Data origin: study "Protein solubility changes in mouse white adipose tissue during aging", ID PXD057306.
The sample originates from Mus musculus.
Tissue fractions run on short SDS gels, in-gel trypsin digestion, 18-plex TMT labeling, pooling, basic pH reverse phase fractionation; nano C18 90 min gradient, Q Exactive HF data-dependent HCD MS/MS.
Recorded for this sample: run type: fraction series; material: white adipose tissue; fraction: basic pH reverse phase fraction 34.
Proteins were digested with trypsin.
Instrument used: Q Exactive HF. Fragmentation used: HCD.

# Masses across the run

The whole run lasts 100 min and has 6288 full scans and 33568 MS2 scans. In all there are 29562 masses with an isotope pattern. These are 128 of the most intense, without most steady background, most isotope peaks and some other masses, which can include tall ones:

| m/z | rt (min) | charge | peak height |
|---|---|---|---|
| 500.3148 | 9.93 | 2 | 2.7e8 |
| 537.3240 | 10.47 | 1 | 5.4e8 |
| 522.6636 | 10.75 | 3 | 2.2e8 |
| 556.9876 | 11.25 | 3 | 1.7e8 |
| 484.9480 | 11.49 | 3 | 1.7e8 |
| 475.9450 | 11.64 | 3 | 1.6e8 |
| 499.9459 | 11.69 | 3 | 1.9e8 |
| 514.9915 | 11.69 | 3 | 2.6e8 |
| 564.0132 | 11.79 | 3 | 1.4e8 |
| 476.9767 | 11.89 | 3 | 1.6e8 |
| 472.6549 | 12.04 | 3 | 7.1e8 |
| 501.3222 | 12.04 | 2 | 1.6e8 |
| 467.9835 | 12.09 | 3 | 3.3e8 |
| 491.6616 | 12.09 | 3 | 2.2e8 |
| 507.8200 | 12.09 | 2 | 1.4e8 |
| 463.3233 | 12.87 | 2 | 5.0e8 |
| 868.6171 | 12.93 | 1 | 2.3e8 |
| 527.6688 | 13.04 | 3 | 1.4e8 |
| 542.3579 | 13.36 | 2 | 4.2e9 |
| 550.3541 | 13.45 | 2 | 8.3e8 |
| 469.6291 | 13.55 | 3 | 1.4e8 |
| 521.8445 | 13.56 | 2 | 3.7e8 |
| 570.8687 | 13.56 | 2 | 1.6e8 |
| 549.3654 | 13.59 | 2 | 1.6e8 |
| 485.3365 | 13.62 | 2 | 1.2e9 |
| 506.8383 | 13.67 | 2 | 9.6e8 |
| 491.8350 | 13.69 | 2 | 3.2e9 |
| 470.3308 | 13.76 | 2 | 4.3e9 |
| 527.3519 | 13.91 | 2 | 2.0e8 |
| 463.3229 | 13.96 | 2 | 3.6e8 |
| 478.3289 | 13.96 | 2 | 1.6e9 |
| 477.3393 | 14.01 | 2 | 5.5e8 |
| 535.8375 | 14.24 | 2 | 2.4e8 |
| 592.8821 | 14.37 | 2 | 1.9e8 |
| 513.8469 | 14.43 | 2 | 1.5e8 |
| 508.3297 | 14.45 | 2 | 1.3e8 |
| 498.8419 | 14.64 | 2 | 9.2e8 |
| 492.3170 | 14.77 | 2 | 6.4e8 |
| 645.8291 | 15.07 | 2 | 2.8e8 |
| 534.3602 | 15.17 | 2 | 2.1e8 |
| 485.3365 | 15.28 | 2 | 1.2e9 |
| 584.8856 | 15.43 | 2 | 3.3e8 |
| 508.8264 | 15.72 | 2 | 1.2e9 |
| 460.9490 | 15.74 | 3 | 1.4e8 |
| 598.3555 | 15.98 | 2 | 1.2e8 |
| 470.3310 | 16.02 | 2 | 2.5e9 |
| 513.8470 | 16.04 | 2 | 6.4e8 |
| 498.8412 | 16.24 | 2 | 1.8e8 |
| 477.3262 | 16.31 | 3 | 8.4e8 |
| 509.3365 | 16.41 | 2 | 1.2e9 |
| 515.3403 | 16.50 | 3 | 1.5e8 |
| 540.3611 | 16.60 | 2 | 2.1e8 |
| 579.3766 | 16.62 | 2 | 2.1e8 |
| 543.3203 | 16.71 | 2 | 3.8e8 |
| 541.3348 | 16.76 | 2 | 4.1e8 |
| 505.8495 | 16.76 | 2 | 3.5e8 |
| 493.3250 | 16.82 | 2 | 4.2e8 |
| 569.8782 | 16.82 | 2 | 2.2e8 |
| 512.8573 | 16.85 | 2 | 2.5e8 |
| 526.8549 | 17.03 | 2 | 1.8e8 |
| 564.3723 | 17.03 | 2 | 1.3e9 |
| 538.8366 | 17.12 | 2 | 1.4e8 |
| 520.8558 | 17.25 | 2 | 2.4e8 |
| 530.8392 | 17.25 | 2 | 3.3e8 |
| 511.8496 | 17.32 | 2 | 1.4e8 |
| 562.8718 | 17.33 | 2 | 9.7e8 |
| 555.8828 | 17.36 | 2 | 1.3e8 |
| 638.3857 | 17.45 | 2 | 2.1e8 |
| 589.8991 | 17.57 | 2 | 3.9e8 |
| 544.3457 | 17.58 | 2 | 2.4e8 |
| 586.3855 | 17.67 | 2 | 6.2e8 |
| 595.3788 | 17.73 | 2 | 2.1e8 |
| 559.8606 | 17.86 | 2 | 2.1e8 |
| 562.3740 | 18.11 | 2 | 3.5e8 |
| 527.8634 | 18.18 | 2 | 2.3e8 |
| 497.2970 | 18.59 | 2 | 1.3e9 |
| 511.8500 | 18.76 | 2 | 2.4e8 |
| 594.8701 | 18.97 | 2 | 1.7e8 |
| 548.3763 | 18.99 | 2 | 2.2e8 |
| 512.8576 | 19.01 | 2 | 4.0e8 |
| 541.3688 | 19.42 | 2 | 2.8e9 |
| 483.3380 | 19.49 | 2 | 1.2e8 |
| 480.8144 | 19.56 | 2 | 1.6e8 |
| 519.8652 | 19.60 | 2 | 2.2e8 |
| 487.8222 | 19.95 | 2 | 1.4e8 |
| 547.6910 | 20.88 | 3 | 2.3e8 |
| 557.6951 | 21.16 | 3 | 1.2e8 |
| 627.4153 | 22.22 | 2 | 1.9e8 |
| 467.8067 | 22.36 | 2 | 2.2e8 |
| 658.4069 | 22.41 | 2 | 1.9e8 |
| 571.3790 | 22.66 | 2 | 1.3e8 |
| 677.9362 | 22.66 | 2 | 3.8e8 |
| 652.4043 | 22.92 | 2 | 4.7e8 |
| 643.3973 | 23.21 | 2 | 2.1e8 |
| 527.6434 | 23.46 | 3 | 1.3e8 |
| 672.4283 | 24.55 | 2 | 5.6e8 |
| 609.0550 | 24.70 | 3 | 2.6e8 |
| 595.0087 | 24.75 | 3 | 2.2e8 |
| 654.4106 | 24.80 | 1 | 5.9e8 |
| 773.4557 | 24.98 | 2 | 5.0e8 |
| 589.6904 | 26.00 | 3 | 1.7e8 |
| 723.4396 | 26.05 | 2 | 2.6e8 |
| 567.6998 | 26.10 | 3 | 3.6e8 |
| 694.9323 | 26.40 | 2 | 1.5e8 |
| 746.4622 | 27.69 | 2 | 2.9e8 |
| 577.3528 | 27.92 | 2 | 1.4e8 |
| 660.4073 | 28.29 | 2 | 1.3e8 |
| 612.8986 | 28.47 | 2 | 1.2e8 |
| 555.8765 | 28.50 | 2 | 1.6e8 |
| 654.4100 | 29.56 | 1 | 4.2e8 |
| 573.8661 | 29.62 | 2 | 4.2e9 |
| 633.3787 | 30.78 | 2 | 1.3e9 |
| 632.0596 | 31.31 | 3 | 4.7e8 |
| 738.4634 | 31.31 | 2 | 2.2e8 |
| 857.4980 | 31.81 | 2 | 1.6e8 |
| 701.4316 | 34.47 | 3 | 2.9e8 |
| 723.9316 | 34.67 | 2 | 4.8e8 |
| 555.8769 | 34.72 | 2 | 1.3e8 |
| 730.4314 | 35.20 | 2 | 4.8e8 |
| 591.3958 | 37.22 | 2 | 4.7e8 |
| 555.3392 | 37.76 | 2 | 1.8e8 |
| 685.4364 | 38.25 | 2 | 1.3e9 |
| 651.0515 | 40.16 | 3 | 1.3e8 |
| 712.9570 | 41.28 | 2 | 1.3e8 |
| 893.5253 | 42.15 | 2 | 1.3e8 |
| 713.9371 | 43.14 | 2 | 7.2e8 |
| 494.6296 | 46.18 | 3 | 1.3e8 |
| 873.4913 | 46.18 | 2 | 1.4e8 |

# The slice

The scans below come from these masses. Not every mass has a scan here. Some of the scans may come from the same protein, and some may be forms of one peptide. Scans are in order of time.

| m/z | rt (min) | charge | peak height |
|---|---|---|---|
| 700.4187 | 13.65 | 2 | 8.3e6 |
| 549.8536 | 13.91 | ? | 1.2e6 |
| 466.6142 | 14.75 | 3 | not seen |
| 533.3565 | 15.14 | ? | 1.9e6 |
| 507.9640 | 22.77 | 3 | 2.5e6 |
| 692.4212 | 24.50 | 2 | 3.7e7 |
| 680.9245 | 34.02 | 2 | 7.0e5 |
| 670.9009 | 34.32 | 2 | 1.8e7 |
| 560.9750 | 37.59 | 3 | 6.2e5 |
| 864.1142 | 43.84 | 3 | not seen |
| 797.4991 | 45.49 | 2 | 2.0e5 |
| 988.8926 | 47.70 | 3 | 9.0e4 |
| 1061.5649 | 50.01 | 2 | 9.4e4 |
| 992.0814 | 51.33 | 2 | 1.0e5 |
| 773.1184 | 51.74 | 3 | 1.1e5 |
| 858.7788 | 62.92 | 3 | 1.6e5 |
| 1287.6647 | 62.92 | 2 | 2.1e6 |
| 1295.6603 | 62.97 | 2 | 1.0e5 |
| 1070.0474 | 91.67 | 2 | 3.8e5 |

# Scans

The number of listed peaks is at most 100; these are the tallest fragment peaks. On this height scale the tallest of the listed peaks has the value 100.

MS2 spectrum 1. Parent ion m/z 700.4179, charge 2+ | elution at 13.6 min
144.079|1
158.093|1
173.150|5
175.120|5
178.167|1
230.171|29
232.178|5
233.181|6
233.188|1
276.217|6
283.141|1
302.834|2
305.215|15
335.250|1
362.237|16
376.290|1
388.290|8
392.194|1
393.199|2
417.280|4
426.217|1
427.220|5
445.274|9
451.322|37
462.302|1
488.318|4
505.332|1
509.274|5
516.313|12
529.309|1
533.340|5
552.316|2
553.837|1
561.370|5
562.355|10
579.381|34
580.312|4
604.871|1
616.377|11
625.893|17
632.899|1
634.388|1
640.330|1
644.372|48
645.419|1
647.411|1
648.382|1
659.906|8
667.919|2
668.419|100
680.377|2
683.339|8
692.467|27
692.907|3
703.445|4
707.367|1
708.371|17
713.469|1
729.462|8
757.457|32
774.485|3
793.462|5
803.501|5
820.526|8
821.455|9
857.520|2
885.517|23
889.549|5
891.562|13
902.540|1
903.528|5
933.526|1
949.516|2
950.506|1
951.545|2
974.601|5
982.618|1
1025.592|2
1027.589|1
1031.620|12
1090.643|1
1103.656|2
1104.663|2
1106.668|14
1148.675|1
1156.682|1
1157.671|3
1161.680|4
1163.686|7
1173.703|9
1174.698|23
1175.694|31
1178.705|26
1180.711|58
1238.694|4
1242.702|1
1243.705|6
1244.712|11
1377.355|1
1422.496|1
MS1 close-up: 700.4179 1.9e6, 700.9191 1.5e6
Explained peaks:
ion	m/z
tag ion	305.215
b(1)	362.237
b(2)-CH4SO	445.274
y(1)	451.322
b(2)	509.274
b(3)-CH4SO	516.313
a(3)	552.316
y(2)-H2O	561.370
y(2)-NH3	562.355
y(2)	579.381
b(3)	580.312
b(4)-CH4SO	644.372
prec-CH4SO++	668.419
a(4)	680.377
y(3)	692.467
b(4)	708.371
b(5)-CH4SO	757.457
a(5)	793.462
y(4)-NH3	803.501
y(4)	820.526
b(5)	821.455
b(6)-CH4SO	885.517
y(5)	891.562
b(6)	949.516
y(6)-CH4SO	974.601
Candidates, best first:
1) (tmtpro)-GM(ox)AQIQK(tmtpro), 0.99
From: Trans-1,2-dihydrobenzene-1,2-diol dehydrogenase (Dhdh, Q9DBB8)

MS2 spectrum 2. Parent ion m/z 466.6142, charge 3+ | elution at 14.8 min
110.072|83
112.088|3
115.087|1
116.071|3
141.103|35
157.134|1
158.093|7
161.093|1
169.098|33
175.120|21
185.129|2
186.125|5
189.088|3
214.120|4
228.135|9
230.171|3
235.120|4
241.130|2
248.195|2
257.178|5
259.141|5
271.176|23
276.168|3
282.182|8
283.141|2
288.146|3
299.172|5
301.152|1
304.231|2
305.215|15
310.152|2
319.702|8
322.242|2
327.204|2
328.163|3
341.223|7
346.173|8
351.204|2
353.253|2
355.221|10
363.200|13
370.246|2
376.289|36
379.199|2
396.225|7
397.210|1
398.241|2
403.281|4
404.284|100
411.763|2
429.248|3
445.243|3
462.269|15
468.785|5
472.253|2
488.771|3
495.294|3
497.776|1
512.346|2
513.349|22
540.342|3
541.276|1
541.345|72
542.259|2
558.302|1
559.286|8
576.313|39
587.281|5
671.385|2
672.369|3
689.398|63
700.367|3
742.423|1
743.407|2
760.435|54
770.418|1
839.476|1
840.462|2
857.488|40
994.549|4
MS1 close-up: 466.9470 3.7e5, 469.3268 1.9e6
Explained peaks:
ion	m/z
imm(H)	110.072
imm(R-NH3)	112.088
int. PA-CO	141.103
int. AL-CO	157.134
y(1)-NH3	158.093
int. ST-CO	161.093
int. PA	169.098
y(1)	175.120
int. AL	185.129
int. NV-CO	186.125
int. ST	189.088
int. NV	214.120
int. LN	228.135
int. HP	235.120
y(2)-NH3	259.141
b(2)++	271.176
y(2)	276.168
int. PAL	282.182
int. NVS-H2O	283.141
int. ALN	299.172
int. NVS	301.152
tag ion	305.215
b(3)++	319.702
int. LNV	327.204
y(3)-NH3	346.173
b(4)++	355.221
y(3)	363.200
a(1)	376.289
int. PALN	396.225
int. ALNV	398.241
b(1)	404.284
b(5)++	411.763
y(8)++	429.248
y(4)-NH3	445.243
y(4)	462.269
b(6)++	468.785
y(9)-H2O++	488.771
int. PALNV	495.294
y(9)++	497.776
a(2)	513.349
b(2)	541.345
y(5)-H2O	558.302
y(5)-NH3	559.286
y(5)	576.313
y(6)-H2O	671.385
y(6)-NH3	672.369
y(6)	689.398
y(7)-H2O	742.423
y(7)-NH3	743.407
y(7)	760.435
y(8)-H2O	839.476
y(8)-NH3	840.462
y(8)	857.488
y(9)	994.549
Candidates, best first:
1) (tmtpro)-VHPALNVSTR, 0.99
From: Geranylgeranyl transferase type-1 subunit beta (Pggt1b, Q8BUY9)

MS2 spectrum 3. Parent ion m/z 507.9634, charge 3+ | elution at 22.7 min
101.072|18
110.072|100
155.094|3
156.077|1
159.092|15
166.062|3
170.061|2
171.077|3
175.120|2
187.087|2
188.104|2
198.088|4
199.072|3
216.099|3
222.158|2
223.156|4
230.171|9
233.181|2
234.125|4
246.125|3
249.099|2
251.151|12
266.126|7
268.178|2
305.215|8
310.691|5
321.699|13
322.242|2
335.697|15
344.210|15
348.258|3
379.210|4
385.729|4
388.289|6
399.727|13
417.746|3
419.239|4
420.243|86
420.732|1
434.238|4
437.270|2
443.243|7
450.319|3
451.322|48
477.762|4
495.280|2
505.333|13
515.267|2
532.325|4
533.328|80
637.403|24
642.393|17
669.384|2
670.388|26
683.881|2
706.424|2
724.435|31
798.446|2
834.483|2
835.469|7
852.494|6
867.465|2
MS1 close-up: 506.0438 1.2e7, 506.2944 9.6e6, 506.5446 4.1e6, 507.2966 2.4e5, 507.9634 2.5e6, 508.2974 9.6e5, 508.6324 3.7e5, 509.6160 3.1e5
Explained peaks:
ion	m/z
imm(Q)	101.072
imm(H)	110.072
imm(W)	159.092
int. QS-CO	188.104
int. QS-H2O	198.088
int. QS	216.099
int. LH-CO	223.156
int. LH	251.151
int. HQ	266.126
tag ion	305.215
y(2)-NH3++	310.691
b(3)++	335.697
int. LHQ	379.210
b(4)++	399.727
y(4)-H2O++	417.746
b(1)	420.243
b(5)-H2O++	434.238
b(5)++	443.243
y(1)	451.322
y(5)++	495.280
a(2)	505.333
b(2)	533.328
y(2)	637.403
a(3)	642.393
b(3)	670.388
y(3)-H2O	706.424
y(3)	724.435
b(4)	798.446
y(4)-H2O	834.483
y(4)-NH3	835.469
y(4)	852.494
b(5)-H2O	867.465
Candidates, best first:
1) (tmtpro)-DLHQSWK(tmtpro), 0.99
From: Geranylgeranyl transferase type-1 subunit beta (Pggt1b, Q8BUY9)

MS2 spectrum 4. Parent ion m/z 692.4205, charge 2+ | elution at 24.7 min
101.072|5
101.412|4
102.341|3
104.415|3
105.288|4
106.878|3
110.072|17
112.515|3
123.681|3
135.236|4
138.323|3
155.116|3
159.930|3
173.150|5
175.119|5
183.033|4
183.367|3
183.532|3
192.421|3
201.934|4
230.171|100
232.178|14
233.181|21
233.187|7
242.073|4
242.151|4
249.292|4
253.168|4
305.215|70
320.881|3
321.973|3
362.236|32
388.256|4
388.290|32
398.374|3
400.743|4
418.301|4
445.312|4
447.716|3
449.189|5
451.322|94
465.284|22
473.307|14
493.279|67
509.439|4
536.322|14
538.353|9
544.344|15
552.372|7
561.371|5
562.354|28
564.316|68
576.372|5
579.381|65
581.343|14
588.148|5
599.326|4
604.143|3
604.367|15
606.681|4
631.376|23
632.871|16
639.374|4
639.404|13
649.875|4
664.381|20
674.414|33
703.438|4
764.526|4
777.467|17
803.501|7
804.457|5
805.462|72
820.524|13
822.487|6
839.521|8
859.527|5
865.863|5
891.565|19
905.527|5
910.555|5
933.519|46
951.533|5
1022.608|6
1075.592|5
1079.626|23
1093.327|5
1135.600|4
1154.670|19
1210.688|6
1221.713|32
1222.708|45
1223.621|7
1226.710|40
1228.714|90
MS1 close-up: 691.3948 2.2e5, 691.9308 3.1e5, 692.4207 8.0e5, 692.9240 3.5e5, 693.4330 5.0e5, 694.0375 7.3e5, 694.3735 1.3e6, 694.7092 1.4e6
Against scan 1, this peptide measures about 15.99 Da lighter. Shared peaks include scan 1's b(1), y(1), y(2), y(4) and y(5). Shifted by that mass: scan 1's b(2) to 493.279, b(3) to 564.316, b(5) to 805.462, b(6) to 933.519.
Explained peaks:
ion	m/z
imm(Q)	101.072
tag ion	305.215
b(1)	362.236
y(1)	451.322
a(2)	465.284
b(2)	493.279
a(3)	536.322
y(2)-H2O	561.371
y(2)-NH3	562.354
b(3)	564.316
y(2)	579.381
a(5)	777.467
y(4)-NH3	803.501
b(5)	805.462
y(4)	820.524
y(5)	891.565
a(6)	905.527
b(6)	933.519
y(6)	1022.608
Candidates, best first:
1) (tmtpro)-GMAQIQK(tmtpro), 0.90
From: Trans-1,2-dihydrobenzene-1,2-diol dehydrogenase (Dhdh, Q9DBB8)

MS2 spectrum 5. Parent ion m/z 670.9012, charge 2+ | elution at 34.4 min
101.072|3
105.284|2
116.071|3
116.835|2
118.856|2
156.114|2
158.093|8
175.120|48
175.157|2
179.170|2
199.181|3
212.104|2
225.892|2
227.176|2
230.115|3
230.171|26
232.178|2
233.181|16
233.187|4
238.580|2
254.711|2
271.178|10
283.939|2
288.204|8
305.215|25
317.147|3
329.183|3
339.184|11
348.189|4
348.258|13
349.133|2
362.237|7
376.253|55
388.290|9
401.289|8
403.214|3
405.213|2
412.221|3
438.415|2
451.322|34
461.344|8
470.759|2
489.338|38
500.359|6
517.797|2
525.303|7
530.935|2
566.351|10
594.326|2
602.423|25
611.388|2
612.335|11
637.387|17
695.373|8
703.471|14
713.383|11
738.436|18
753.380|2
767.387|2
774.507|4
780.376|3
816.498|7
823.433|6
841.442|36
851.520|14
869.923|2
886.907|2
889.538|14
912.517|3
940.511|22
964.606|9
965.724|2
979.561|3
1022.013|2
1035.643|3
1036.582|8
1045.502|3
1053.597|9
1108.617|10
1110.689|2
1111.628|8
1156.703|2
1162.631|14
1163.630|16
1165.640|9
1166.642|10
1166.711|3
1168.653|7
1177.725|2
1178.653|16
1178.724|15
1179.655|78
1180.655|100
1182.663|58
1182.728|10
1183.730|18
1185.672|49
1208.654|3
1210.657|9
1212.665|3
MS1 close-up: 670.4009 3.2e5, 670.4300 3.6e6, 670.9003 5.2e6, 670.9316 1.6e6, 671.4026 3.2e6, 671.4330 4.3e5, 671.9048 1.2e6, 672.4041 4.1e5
Explained peaks:
ion	m/z
imm(Q)	101.072
y(1)-NH3	158.093
y(1)	175.120
y(2)-NH3	271.178
y(2)	288.204
tag ion	305.215
int. STQ	317.147
int. TQV	329.183
b(1)	362.237
y(3)	401.289
y(4)	500.359
b(2)	525.303
b(3)-H2O	594.326
y(5)-NH3	611.388
b(3)	612.335
b(4)-H2O	695.373
b(4)	713.383
y(7)	816.498
b(5)-H2O	823.433
b(5)	841.442
a(6)	912.517
b(6)	940.511
y(8)	979.561
b(7)	1053.597
Candidates, best first:
1) (tmtpro)-GYSTQVLLR, 0.99
From: Ectonucleoside triphosphate diphosphohydrolase 2 (Entpd2, O55026)

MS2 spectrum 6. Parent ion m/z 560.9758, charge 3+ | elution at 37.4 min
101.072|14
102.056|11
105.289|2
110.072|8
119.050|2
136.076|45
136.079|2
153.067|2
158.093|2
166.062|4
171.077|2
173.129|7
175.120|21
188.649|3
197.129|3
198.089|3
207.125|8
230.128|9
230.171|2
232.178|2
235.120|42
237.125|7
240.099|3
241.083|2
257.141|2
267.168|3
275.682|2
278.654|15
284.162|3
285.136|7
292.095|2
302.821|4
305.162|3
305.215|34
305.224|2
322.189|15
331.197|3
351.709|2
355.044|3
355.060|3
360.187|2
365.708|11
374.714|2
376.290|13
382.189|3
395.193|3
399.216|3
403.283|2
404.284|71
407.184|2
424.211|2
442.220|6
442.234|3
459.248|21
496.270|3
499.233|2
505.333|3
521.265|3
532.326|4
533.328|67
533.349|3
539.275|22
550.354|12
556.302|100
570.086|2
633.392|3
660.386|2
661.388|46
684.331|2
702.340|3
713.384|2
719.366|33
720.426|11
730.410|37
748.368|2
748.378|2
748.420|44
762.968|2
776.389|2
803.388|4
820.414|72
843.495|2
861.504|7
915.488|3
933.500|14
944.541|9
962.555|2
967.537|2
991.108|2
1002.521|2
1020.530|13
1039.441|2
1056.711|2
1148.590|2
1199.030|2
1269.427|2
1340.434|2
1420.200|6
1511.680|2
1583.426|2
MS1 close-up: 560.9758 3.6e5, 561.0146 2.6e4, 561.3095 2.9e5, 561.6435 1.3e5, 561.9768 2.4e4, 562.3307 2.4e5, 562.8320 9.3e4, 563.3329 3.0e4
Explained peaks:
ion	m/z
imm(Q)	101.072
imm(E)	102.056
imm(H)	110.072
imm(Y)	136.076
y(1)-NH3	158.093
y(1)	175.120
int. PH-CO	207.125
y(3)++	230.128
int. PH	235.120
int. HF-CO	257.141
y(4)++	278.654
int. HF	285.136
y(2)-NH3	305.162
tag ion	305.215
y(2)	322.189
y(5)++	360.187
a(1)	376.290
int. PHF	382.189
b(1)	404.284
y(3)-NH3	442.220
y(3)	459.248
int. TYPH	499.233
a(2)	505.333
b(2)	533.328
y(4)-NH3	539.275
y(4)	556.302
a(3)	633.392
b(3)	661.388
y(5)-NH3	702.340
y(5)	719.366
a(4)	720.426
b(4)-H2O	730.410
b(4)	748.420
y(6)-NH3	803.388
y(6)	820.414
b(5)-H2O	843.495
b(5)	861.504
y(7)-H2O	915.488
y(7)	933.500
b(6)-H2O	944.541
b(6)	962.555
y(8)-H2O	1002.521
y(8)	1020.530
y(9)	1148.590
Candidates, best first:
1) (tmtpro)-VEQSLTYPHFR, 0.99
From: Alpha-1-antitrypsin 1-6 (Serpina1f, Q9DCQ7)

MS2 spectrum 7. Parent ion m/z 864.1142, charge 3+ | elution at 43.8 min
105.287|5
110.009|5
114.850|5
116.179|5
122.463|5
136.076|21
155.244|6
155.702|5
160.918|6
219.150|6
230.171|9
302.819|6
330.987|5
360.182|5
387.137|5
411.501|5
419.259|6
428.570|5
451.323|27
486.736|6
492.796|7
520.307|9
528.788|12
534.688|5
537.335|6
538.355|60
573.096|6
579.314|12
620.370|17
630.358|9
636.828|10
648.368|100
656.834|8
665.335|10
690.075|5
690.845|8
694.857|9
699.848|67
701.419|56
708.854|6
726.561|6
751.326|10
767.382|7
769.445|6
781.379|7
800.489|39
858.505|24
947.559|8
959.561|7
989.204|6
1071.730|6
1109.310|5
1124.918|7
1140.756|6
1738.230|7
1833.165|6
Explained peaks:
ion	m/z
imm(Y)	136.076
b(1)	419.259
y(1)	451.323
b(2)	520.307
y(2)	538.355
a(3)	620.370
b(3)-H2O	630.358
b(3)	648.368
y(3)	701.419
y(4)	800.489
b(5)	858.505
y(5)	947.559
Candidates, best first:
1) (tmtpro)-NTQPIM(ox)DTDGSYFVYSK(tmtpro), 0.99
From: Anti-H5N1 hemagglutinin monoclonal anitbody H5M9 heavy chain (U5LP42)

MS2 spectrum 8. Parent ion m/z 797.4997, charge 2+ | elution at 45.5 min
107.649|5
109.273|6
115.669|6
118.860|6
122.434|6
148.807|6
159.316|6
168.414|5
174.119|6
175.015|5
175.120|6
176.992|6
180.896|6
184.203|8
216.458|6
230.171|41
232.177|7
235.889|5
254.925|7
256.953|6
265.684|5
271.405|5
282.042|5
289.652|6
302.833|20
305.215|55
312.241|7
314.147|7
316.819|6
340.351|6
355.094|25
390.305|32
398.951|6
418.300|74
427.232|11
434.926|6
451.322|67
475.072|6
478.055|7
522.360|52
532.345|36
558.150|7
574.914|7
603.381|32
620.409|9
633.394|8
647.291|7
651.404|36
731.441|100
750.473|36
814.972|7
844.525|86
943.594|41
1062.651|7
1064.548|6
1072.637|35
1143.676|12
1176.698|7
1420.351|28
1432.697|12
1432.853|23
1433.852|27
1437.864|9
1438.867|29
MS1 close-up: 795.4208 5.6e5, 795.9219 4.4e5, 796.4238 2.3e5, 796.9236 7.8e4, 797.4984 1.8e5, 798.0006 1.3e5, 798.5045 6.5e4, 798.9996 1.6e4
Explained peaks:
ion	m/z
tag ion	305.215
int. NAQ	314.147
a(1)	390.305
b(1)	418.300
int. NAQL	427.232
y(1)	451.322
y(2)	522.360
b(2)	532.345
b(3)	603.381
y(3)-H2O	633.394
y(3)	651.404
b(4)	731.441
y(4)	750.473
b(5)	844.525
b(6)	943.594
y(7)	1062.651
b(7)	1072.637
b(8)	1143.676
y(8)	1176.698
Candidates, best first:
1) (tmtpro)-INAQLVEAK(tmtpro), 0.99
From: Phospholipid-transporting ATPase 11C (Atp11c, Q9QZW0)

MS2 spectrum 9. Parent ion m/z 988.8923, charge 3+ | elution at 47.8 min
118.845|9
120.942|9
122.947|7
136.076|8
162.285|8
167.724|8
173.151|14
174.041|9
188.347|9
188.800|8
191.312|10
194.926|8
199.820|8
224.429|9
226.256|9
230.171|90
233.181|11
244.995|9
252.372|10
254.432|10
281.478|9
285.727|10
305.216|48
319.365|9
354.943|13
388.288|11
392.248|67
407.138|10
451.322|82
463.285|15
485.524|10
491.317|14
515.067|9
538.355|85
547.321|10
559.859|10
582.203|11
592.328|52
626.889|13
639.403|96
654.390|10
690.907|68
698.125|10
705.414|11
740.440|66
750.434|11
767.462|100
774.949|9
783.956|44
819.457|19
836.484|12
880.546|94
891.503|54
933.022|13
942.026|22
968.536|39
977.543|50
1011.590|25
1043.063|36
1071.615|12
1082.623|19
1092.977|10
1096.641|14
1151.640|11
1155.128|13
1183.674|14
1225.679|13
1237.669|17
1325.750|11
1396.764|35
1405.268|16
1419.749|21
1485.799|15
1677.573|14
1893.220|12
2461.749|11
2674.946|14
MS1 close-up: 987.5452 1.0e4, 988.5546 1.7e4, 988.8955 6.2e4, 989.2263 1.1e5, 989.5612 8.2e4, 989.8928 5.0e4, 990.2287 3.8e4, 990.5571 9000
Explained peaks:
ion	m/z
tag ion	305.216
b(1)	392.248
y(1)	451.322
b(2)	463.285
y(2)	538.355
b(3)	592.328
y(3)	639.403
b(7)++	690.907
b(4)	705.414
b(8)++	740.440
y(4)-NH3	750.434
y(4)	767.462
b(9)-H2O++	774.949
b(9)++	783.956
b(5)	819.457
y(5)	880.546
b(11)++	891.503
b(12)-H2O++	933.022
b(12)++	942.026
b(13)-H2O++	968.536
b(13)++	977.543
y(6)	1011.590
b(14)++	1043.063
y(7)	1082.623
b(16)-NH3++	1155.128
y(8)	1183.674
y(11)	1485.799
Candidates, best first:
1) (tmtpro)-SAELNK(tmtpro)EVSTNTAMIQTSK(tmtpro), 0.99

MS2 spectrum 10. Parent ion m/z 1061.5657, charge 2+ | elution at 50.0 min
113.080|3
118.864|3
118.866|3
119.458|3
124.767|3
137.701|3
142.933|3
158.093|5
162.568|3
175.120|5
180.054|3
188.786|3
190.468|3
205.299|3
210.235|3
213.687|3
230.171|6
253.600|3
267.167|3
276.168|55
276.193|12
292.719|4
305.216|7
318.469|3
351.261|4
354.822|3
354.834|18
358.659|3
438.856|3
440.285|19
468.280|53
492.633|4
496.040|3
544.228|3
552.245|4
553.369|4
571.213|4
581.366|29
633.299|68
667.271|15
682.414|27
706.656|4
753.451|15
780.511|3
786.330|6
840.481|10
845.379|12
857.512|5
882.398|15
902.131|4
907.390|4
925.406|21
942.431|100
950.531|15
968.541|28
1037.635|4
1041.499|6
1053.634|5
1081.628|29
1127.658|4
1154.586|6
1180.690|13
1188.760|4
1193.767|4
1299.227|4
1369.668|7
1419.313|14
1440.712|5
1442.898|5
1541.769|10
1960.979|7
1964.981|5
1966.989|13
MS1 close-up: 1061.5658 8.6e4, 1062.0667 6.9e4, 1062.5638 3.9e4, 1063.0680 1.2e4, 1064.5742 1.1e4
Explained peaks:
ion	m/z
y(1)-NH3	158.093
y(1)	175.120
y(2)	276.168
tag ion	305.216
a(1)	440.285
b(1)	468.280
int. PPDNQ	552.245
a(2)	553.369
b(2)	581.366
y(5)	633.299
int. PPDNQD	667.271
b(3)	682.414
b(4)	753.451
b(5)	840.481
y(7)	845.379
y(8)-NH3	925.406
y(8)	942.431
b(6)-H2O	950.531
b(6)	968.541
y(9)	1041.499
a(7)	1053.634
b(7)	1081.628
y(10)	1154.586
b(8)	1180.690
y(12)	1369.668
y(13)	1440.712
y(14)	1541.769
Candidates, best first:
1) (tmtpro)-YLTASQLVPPDNQDTR, 0.99
From: Phosphatidylinositol 4-kinase alpha (Pi4ka, E9Q3L2)

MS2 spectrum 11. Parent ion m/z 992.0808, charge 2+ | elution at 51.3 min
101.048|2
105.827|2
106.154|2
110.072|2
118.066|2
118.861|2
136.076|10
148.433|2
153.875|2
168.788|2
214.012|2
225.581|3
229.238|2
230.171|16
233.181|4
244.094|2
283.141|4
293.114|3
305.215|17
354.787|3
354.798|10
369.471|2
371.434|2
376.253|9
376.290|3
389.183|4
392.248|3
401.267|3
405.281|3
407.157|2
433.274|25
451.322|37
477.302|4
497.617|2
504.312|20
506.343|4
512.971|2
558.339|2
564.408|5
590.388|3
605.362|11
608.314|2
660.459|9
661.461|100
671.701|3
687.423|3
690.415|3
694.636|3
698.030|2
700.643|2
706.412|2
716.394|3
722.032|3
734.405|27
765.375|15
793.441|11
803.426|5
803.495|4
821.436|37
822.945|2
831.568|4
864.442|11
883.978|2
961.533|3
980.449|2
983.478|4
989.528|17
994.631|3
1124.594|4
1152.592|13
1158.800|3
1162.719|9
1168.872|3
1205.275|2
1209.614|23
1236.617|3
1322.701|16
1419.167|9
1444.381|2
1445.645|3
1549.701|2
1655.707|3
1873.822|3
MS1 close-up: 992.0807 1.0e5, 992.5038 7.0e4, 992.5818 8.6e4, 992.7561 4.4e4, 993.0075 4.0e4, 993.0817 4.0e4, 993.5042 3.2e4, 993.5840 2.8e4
Explained peaks:
ion	m/z
imm(Y)	136.076
tag ion	305.215
int. PAYG	389.183
a(1)	405.281
b(1)	433.274
y(1)	451.322
b(2)	504.312
y(2)	564.408
b(3)	605.362
y(3)	661.461
a(4)	706.412
b(4)-H2O	716.394
b(4)	734.405
a(5)	793.441
b(5)-H2O	803.426
b(5)	821.436
y(5)	831.568
a(7)	961.533
b(7)	989.528
y(6)	994.631
a(8)	1124.594
b(8)	1152.592
y(8)	1162.719
b(9)	1209.614
b(10)	1322.701
Candidates, best first:
1) (tmtpro)-QATESPAYGIPLK(tmtpro), 0.99
From: Receptor expression-enhancing protein 3 (Reep3, Q99KK1)

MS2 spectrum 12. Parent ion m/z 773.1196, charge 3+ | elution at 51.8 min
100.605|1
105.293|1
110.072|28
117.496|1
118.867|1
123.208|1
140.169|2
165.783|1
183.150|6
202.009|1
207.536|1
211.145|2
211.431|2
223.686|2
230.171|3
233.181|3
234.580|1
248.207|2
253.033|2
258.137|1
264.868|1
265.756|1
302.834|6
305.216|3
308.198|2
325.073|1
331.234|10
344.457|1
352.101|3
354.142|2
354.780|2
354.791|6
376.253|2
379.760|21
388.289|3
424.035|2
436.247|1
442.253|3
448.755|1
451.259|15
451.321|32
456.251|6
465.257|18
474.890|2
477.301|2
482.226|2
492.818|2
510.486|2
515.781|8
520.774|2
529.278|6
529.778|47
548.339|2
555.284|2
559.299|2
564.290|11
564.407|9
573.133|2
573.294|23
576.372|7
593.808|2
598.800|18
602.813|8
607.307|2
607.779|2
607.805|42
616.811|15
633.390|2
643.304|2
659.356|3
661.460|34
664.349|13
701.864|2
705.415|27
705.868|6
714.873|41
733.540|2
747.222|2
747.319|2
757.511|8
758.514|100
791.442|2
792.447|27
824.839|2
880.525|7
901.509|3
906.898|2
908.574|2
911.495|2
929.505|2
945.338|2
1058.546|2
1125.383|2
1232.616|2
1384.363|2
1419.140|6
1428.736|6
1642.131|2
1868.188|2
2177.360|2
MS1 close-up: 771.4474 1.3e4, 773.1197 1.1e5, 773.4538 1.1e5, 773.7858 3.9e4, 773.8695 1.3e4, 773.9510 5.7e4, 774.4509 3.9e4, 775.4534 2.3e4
Explained peaks:
ion	m/z
imm(H)	110.072
int. LP-CO	183.150
int. LP	211.145
tag ion	305.216
int. LPP	308.198
y(3)++	331.234
int. ESH	354.142
b(1)	376.253
y(4)++	379.760
y(1)	451.321
b(6)-H2O++	456.251
b(6)++	465.257
b(2)	477.301
b(7)-H2O++	520.774
b(7)++	529.778
b(8)-H2O++	564.290
y(2)	564.407
b(8)++	573.294
b(3)	576.372
b(9)-H2O++	607.805
b(9)++	616.811
y(3)	661.460
b(10)-H2O++	664.349
b(4)	705.415
b(11)-H2O++	714.873
y(4)	758.514
b(5)	792.447
a(6)	901.509
b(6)-H2O	911.495
b(6)	929.505
b(7)	1058.546
b(9)	1232.616
b(11)-H2O	1428.736
Candidates, best first:
1) (tmtpro)-ATVESHESSLTLPPIK(tmtpro), 0.99
From: [Pyruvate dehydrogenase (acetyl-transferring)] kinase isozyme 2, mitochondrial (Pdk2, Q9JK42)

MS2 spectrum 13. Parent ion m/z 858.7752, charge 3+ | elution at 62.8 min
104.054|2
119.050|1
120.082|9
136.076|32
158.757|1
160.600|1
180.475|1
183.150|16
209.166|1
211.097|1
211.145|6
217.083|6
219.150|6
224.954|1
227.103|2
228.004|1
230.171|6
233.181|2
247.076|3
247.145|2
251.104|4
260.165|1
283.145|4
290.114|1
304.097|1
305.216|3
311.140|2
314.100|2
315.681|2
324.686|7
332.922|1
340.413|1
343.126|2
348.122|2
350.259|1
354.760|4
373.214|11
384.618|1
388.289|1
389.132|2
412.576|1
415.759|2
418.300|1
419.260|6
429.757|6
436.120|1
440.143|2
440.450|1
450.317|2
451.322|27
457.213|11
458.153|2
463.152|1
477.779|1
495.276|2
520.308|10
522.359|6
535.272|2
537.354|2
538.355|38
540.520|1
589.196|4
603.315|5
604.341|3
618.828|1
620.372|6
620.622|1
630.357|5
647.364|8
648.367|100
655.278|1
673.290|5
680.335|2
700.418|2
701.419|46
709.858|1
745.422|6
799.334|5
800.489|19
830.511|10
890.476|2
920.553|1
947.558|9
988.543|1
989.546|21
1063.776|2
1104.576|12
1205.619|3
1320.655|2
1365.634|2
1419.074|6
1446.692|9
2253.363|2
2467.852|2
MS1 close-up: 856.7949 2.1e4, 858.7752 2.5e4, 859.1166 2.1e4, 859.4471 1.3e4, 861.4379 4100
Relative to scan 7, this peptide measures about 16.02 Da lighter. The peaks in common include that scan's b(1), b(2), b(3), y(1), y(2), y(3), y(4) and y(5).
Explained peaks:
ion	m/z
imm(M)	104.054
imm(F)	120.082
imm(Y)	136.076
int. PI-CO	183.150
int. PI	211.145
int. DT	217.083
int. FV-CO	219.150
int. MD	247.076
int. FV	247.145
int. SY	251.104
int. YF-CO	283.145
tag ion	305.216
int. YF	311.140
int. MDT	348.122
int. DTDG	389.132
b(1)	419.260
y(1)	451.322
int. PIMD	457.213
int. MDTD	463.152
b(2)	520.308
y(2)	538.355
a(3)	620.372
b(3)-H2O	630.357
b(3)	648.367
int. PIMDTD	673.290
y(3)	701.419
b(4)	745.422
y(4)	800.489
y(5)	947.558
b(6)	989.546
b(7)	1104.576
b(8)	1205.619
b(9)	1320.655
b(11)-H2O	1446.692
Candidates, best first:
1) (tmtpro)-NTQPIMDTDGSYFVYSK(tmtpro), 0.99
From: Anti-H5N1 hemagglutinin monoclonal anitbody H5M9 heavy chain (U5LP42)

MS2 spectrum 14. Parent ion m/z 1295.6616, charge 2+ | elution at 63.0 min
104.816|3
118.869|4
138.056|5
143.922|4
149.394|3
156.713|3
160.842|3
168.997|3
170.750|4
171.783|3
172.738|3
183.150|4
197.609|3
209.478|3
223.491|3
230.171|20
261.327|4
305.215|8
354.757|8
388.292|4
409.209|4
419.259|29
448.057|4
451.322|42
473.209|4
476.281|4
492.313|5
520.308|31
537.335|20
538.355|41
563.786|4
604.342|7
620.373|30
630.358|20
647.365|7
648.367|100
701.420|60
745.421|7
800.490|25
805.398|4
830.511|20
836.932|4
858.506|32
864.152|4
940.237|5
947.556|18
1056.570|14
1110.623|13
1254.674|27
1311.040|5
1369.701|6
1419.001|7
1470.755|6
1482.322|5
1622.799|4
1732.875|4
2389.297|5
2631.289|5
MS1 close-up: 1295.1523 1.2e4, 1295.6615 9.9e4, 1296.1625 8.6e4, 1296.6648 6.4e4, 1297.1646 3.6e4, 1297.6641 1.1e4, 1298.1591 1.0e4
Same neutral mass as scan 7, in a different charge state, but 19 min later. The peaks in common include scan 7's b(2), b(3), b(5), y(1), y(2), y(3), y(4) and y(5).
Explained peaks:
ion	m/z
tag ion	305.215
b(1)	419.259
y(1)	451.322
int. PIM(ox)D	473.209
a(2)	492.313
b(2)	520.308
y(2)	538.355
a(3)	620.373
b(3)-H2O	630.358
b(3)	648.367
y(3)	701.420
b(4)	745.421
y(4)	800.490
a(5)	830.511
b(5)	858.506
y(5)	947.556
b(7)-CH4SO	1056.570
y(6)	1110.623
y(8)	1254.674
y(9)	1369.701
y(10)	1470.755
Candidates, best first:
1) (tmtpro)-NTQPIM(ox)DTDGSYFVYSK(tmtpro), 0.99
From: Anti-H5N1 hemagglutinin monoclonal anitbody H5M9 heavy chain (U5LP42)

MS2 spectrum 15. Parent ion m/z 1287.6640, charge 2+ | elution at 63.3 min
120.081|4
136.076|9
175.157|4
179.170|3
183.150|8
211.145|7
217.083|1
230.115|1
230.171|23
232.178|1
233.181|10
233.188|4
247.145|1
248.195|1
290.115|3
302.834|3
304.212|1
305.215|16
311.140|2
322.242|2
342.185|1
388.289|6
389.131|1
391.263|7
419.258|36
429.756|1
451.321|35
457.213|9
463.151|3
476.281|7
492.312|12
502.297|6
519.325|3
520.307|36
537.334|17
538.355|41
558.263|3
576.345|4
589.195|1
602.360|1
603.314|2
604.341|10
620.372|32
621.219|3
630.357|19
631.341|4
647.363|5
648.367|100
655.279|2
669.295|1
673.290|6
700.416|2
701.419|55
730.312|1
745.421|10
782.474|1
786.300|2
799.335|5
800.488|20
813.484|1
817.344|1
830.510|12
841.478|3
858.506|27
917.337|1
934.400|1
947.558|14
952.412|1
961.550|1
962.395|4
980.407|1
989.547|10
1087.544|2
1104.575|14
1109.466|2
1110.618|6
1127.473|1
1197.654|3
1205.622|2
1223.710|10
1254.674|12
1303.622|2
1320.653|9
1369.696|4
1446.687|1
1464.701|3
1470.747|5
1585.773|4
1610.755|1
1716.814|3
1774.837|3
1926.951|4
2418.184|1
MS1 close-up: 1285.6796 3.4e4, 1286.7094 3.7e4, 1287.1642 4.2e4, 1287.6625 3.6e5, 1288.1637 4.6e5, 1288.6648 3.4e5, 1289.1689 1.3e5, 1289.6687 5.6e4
The same neutral mass as scan 13, at another charge and at about the same time. Shared peaks include scan 13's b(7), b(8), b(9), y(1), y(2), y(3), y(4) and y(5).
Explained peaks:
ion	m/z
imm(F)	120.081
imm(Y)	136.076
int. PI-CO	183.150
int. PI	211.145
int. DT	217.083
int. TQ	230.115
int. FV	247.145
tag ion	305.215
int. YF	311.140
int. PIM	342.185
int. DTDG	389.131
a(1)	391.263
b(1)	419.258
y(1)	451.321
int. PIMD	457.213
int. MDTD	463.151
a(2)	492.312
b(2)-H2O	502.297
b(2)	520.307
y(2)	538.355
int. PIMDT	558.263
a(3)	620.372
b(3)-H2O	630.357
b(3)-NH3	631.341
b(3)	648.367
int. PIMDTD	673.290
y(3)	701.419
b(4)	745.421
y(4)-H2O	782.474
y(4)	800.488
a(5)	830.510
b(5)-NH3	841.478
b(5)	858.506
y(5)	947.558
a(6)	961.550
b(6)	989.547
b(7)-NH3	1087.544
b(7)	1104.575
y(6)	1110.618
y(7)	1197.654
b(8)	1205.622
y(8)	1254.674
b(9)-NH3	1303.622
b(9)	1320.653
y(9)	1369.696
b(11)-H2O	1446.687
b(11)	1464.701
y(10)	1470.747
y(11)	1585.773
b(12)-NH3	1610.755
y(12)	1716.814
b(13)	1774.837
y(14)	1926.951
Candidates, best first:
1) (tmtpro)-NTQPIMDTDGSYFVYSK(tmtpro), 0.99
From: Anti-H5N1 hemagglutinin monoclonal anitbody H5M9 heavy chain (U5LP42)

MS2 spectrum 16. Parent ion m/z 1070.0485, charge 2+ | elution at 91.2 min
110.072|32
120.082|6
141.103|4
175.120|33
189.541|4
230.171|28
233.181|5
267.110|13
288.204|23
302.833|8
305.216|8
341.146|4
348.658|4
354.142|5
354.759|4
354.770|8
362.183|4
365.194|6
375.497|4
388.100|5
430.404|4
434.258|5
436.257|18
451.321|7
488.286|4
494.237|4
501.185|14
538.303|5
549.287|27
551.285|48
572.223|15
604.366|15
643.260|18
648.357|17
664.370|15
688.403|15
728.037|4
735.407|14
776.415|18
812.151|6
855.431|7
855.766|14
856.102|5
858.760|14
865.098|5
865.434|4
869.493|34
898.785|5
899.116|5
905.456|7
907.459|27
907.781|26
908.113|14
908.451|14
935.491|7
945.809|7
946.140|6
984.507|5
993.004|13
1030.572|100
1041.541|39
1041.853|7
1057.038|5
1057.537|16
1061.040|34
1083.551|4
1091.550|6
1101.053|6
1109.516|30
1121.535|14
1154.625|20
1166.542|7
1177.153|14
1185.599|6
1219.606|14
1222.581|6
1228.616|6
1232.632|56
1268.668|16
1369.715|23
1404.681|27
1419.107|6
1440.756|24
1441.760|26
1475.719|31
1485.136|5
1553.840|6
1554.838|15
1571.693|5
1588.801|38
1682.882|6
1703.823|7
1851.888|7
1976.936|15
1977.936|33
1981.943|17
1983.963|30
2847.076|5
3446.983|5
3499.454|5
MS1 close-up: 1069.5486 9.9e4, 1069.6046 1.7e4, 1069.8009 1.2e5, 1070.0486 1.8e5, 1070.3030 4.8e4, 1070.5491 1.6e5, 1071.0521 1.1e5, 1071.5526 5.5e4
Explained peaks:
ion	m/z
y(1)	175.120
y(2)	288.204
tag ion	305.216
b(1)	436.257
y(4)	488.286
b(2)	551.285
b(3)	664.370
y(6)	688.403
b(4)	735.407
b(6)	907.459
y(9)	1030.572
prec-H2O++	1061.040
b(8)	1109.516
b(9)	1166.542
y(11)	1232.632
y(13)	1404.681
y(14)	1475.719
y(15)	1588.801
y(16)	1703.823
b(15)	1851.888
Candidates, best first:
1) (tmtpro)-MDLAGDSDGWVSLAELR, 0.99
From: Reticulocalbin-3 (Rcn3, Q8BH97)

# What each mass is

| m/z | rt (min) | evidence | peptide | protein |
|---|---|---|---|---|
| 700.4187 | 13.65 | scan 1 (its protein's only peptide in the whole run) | (tmtpro)-GM(ox)AQIQK(tmtpro) | Dhdh (rests on one peptide) |
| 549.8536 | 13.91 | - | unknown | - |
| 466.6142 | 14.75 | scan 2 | (tmtpro)-VHPALNVSTR | Pggt1b |
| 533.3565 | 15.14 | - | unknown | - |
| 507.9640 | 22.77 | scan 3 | (tmtpro)-DLHQSWK(tmtpro) | Pggt1b |
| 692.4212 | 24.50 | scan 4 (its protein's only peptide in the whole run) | (tmtpro)-GMAQIQK(tmtpro) | Dhdh (rests on one peptide) |
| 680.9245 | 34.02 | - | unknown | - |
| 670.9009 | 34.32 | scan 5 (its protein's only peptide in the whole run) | (tmtpro)-GYSTQVLLR | Entpd2 (rests on one peptide) |
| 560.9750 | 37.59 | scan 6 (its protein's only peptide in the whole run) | (tmtpro)-VEQSLTYPHFR | Serpina1f (rests on one peptide) |
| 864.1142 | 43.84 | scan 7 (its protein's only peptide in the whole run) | (tmtpro)-NTQPIM(ox)DTDGSYFVYSK(tmtpro) | Anti-H5N1 hemagglutinin monoclonal anitbody H5M9 heavy chain (U5LP42) (rests on one peptide) |
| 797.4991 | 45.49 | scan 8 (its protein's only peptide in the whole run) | (tmtpro)-INAQLVEAK(tmtpro) | Atp11c (rests on one peptide) |
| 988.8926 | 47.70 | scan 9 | (tmtpro)-SAELNK(tmtpro)EVSTNTAMIQTSK(tmtpro) | - |
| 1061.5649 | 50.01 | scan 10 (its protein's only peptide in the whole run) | (tmtpro)-YLTASQLVPPDNQDTR | Pi4ka (rests on one peptide) |
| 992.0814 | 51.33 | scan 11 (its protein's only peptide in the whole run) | (tmtpro)-QATESPAYGIPLK(tmtpro) | Reep3 (rests on one peptide) |
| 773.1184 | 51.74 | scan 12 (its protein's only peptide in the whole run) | (tmtpro)-ATVESHESSLTLPPIK(tmtpro) | Pdk2 (rests on one peptide) |
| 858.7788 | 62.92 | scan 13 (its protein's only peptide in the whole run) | (tmtpro)-NTQPIMDTDGSYFVYSK(tmtpro) | Anti-H5N1 hemagglutinin monoclonal anitbody H5M9 heavy chain (U5LP42) (rests on one peptide) |
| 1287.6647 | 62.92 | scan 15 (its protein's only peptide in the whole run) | (tmtpro)-NTQPIMDTDGSYFVYSK(tmtpro) | Anti-H5N1 hemagglutinin monoclonal anitbody H5M9 heavy chain (U5LP42) (rests on one peptide) |
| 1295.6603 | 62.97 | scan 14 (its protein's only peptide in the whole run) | (tmtpro)-NTQPIM(ox)DTDGSYFVYSK(tmtpro) | Anti-H5N1 hemagglutinin monoclonal anitbody H5M9 heavy chain (U5LP42) (rests on one peptide) |
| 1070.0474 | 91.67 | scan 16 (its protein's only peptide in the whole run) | (tmtpro)-MDLAGDSDGWVSLAELR | Rcn3 (rests on one peptide) |

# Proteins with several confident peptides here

- Scans 2 and 3: 2 peptides of Geranylgeranyl transferase type-1 subunit beta (Pggt1b, Q8BUY9). These scans cover residues 340-349 and 356-362 of its 377 residues.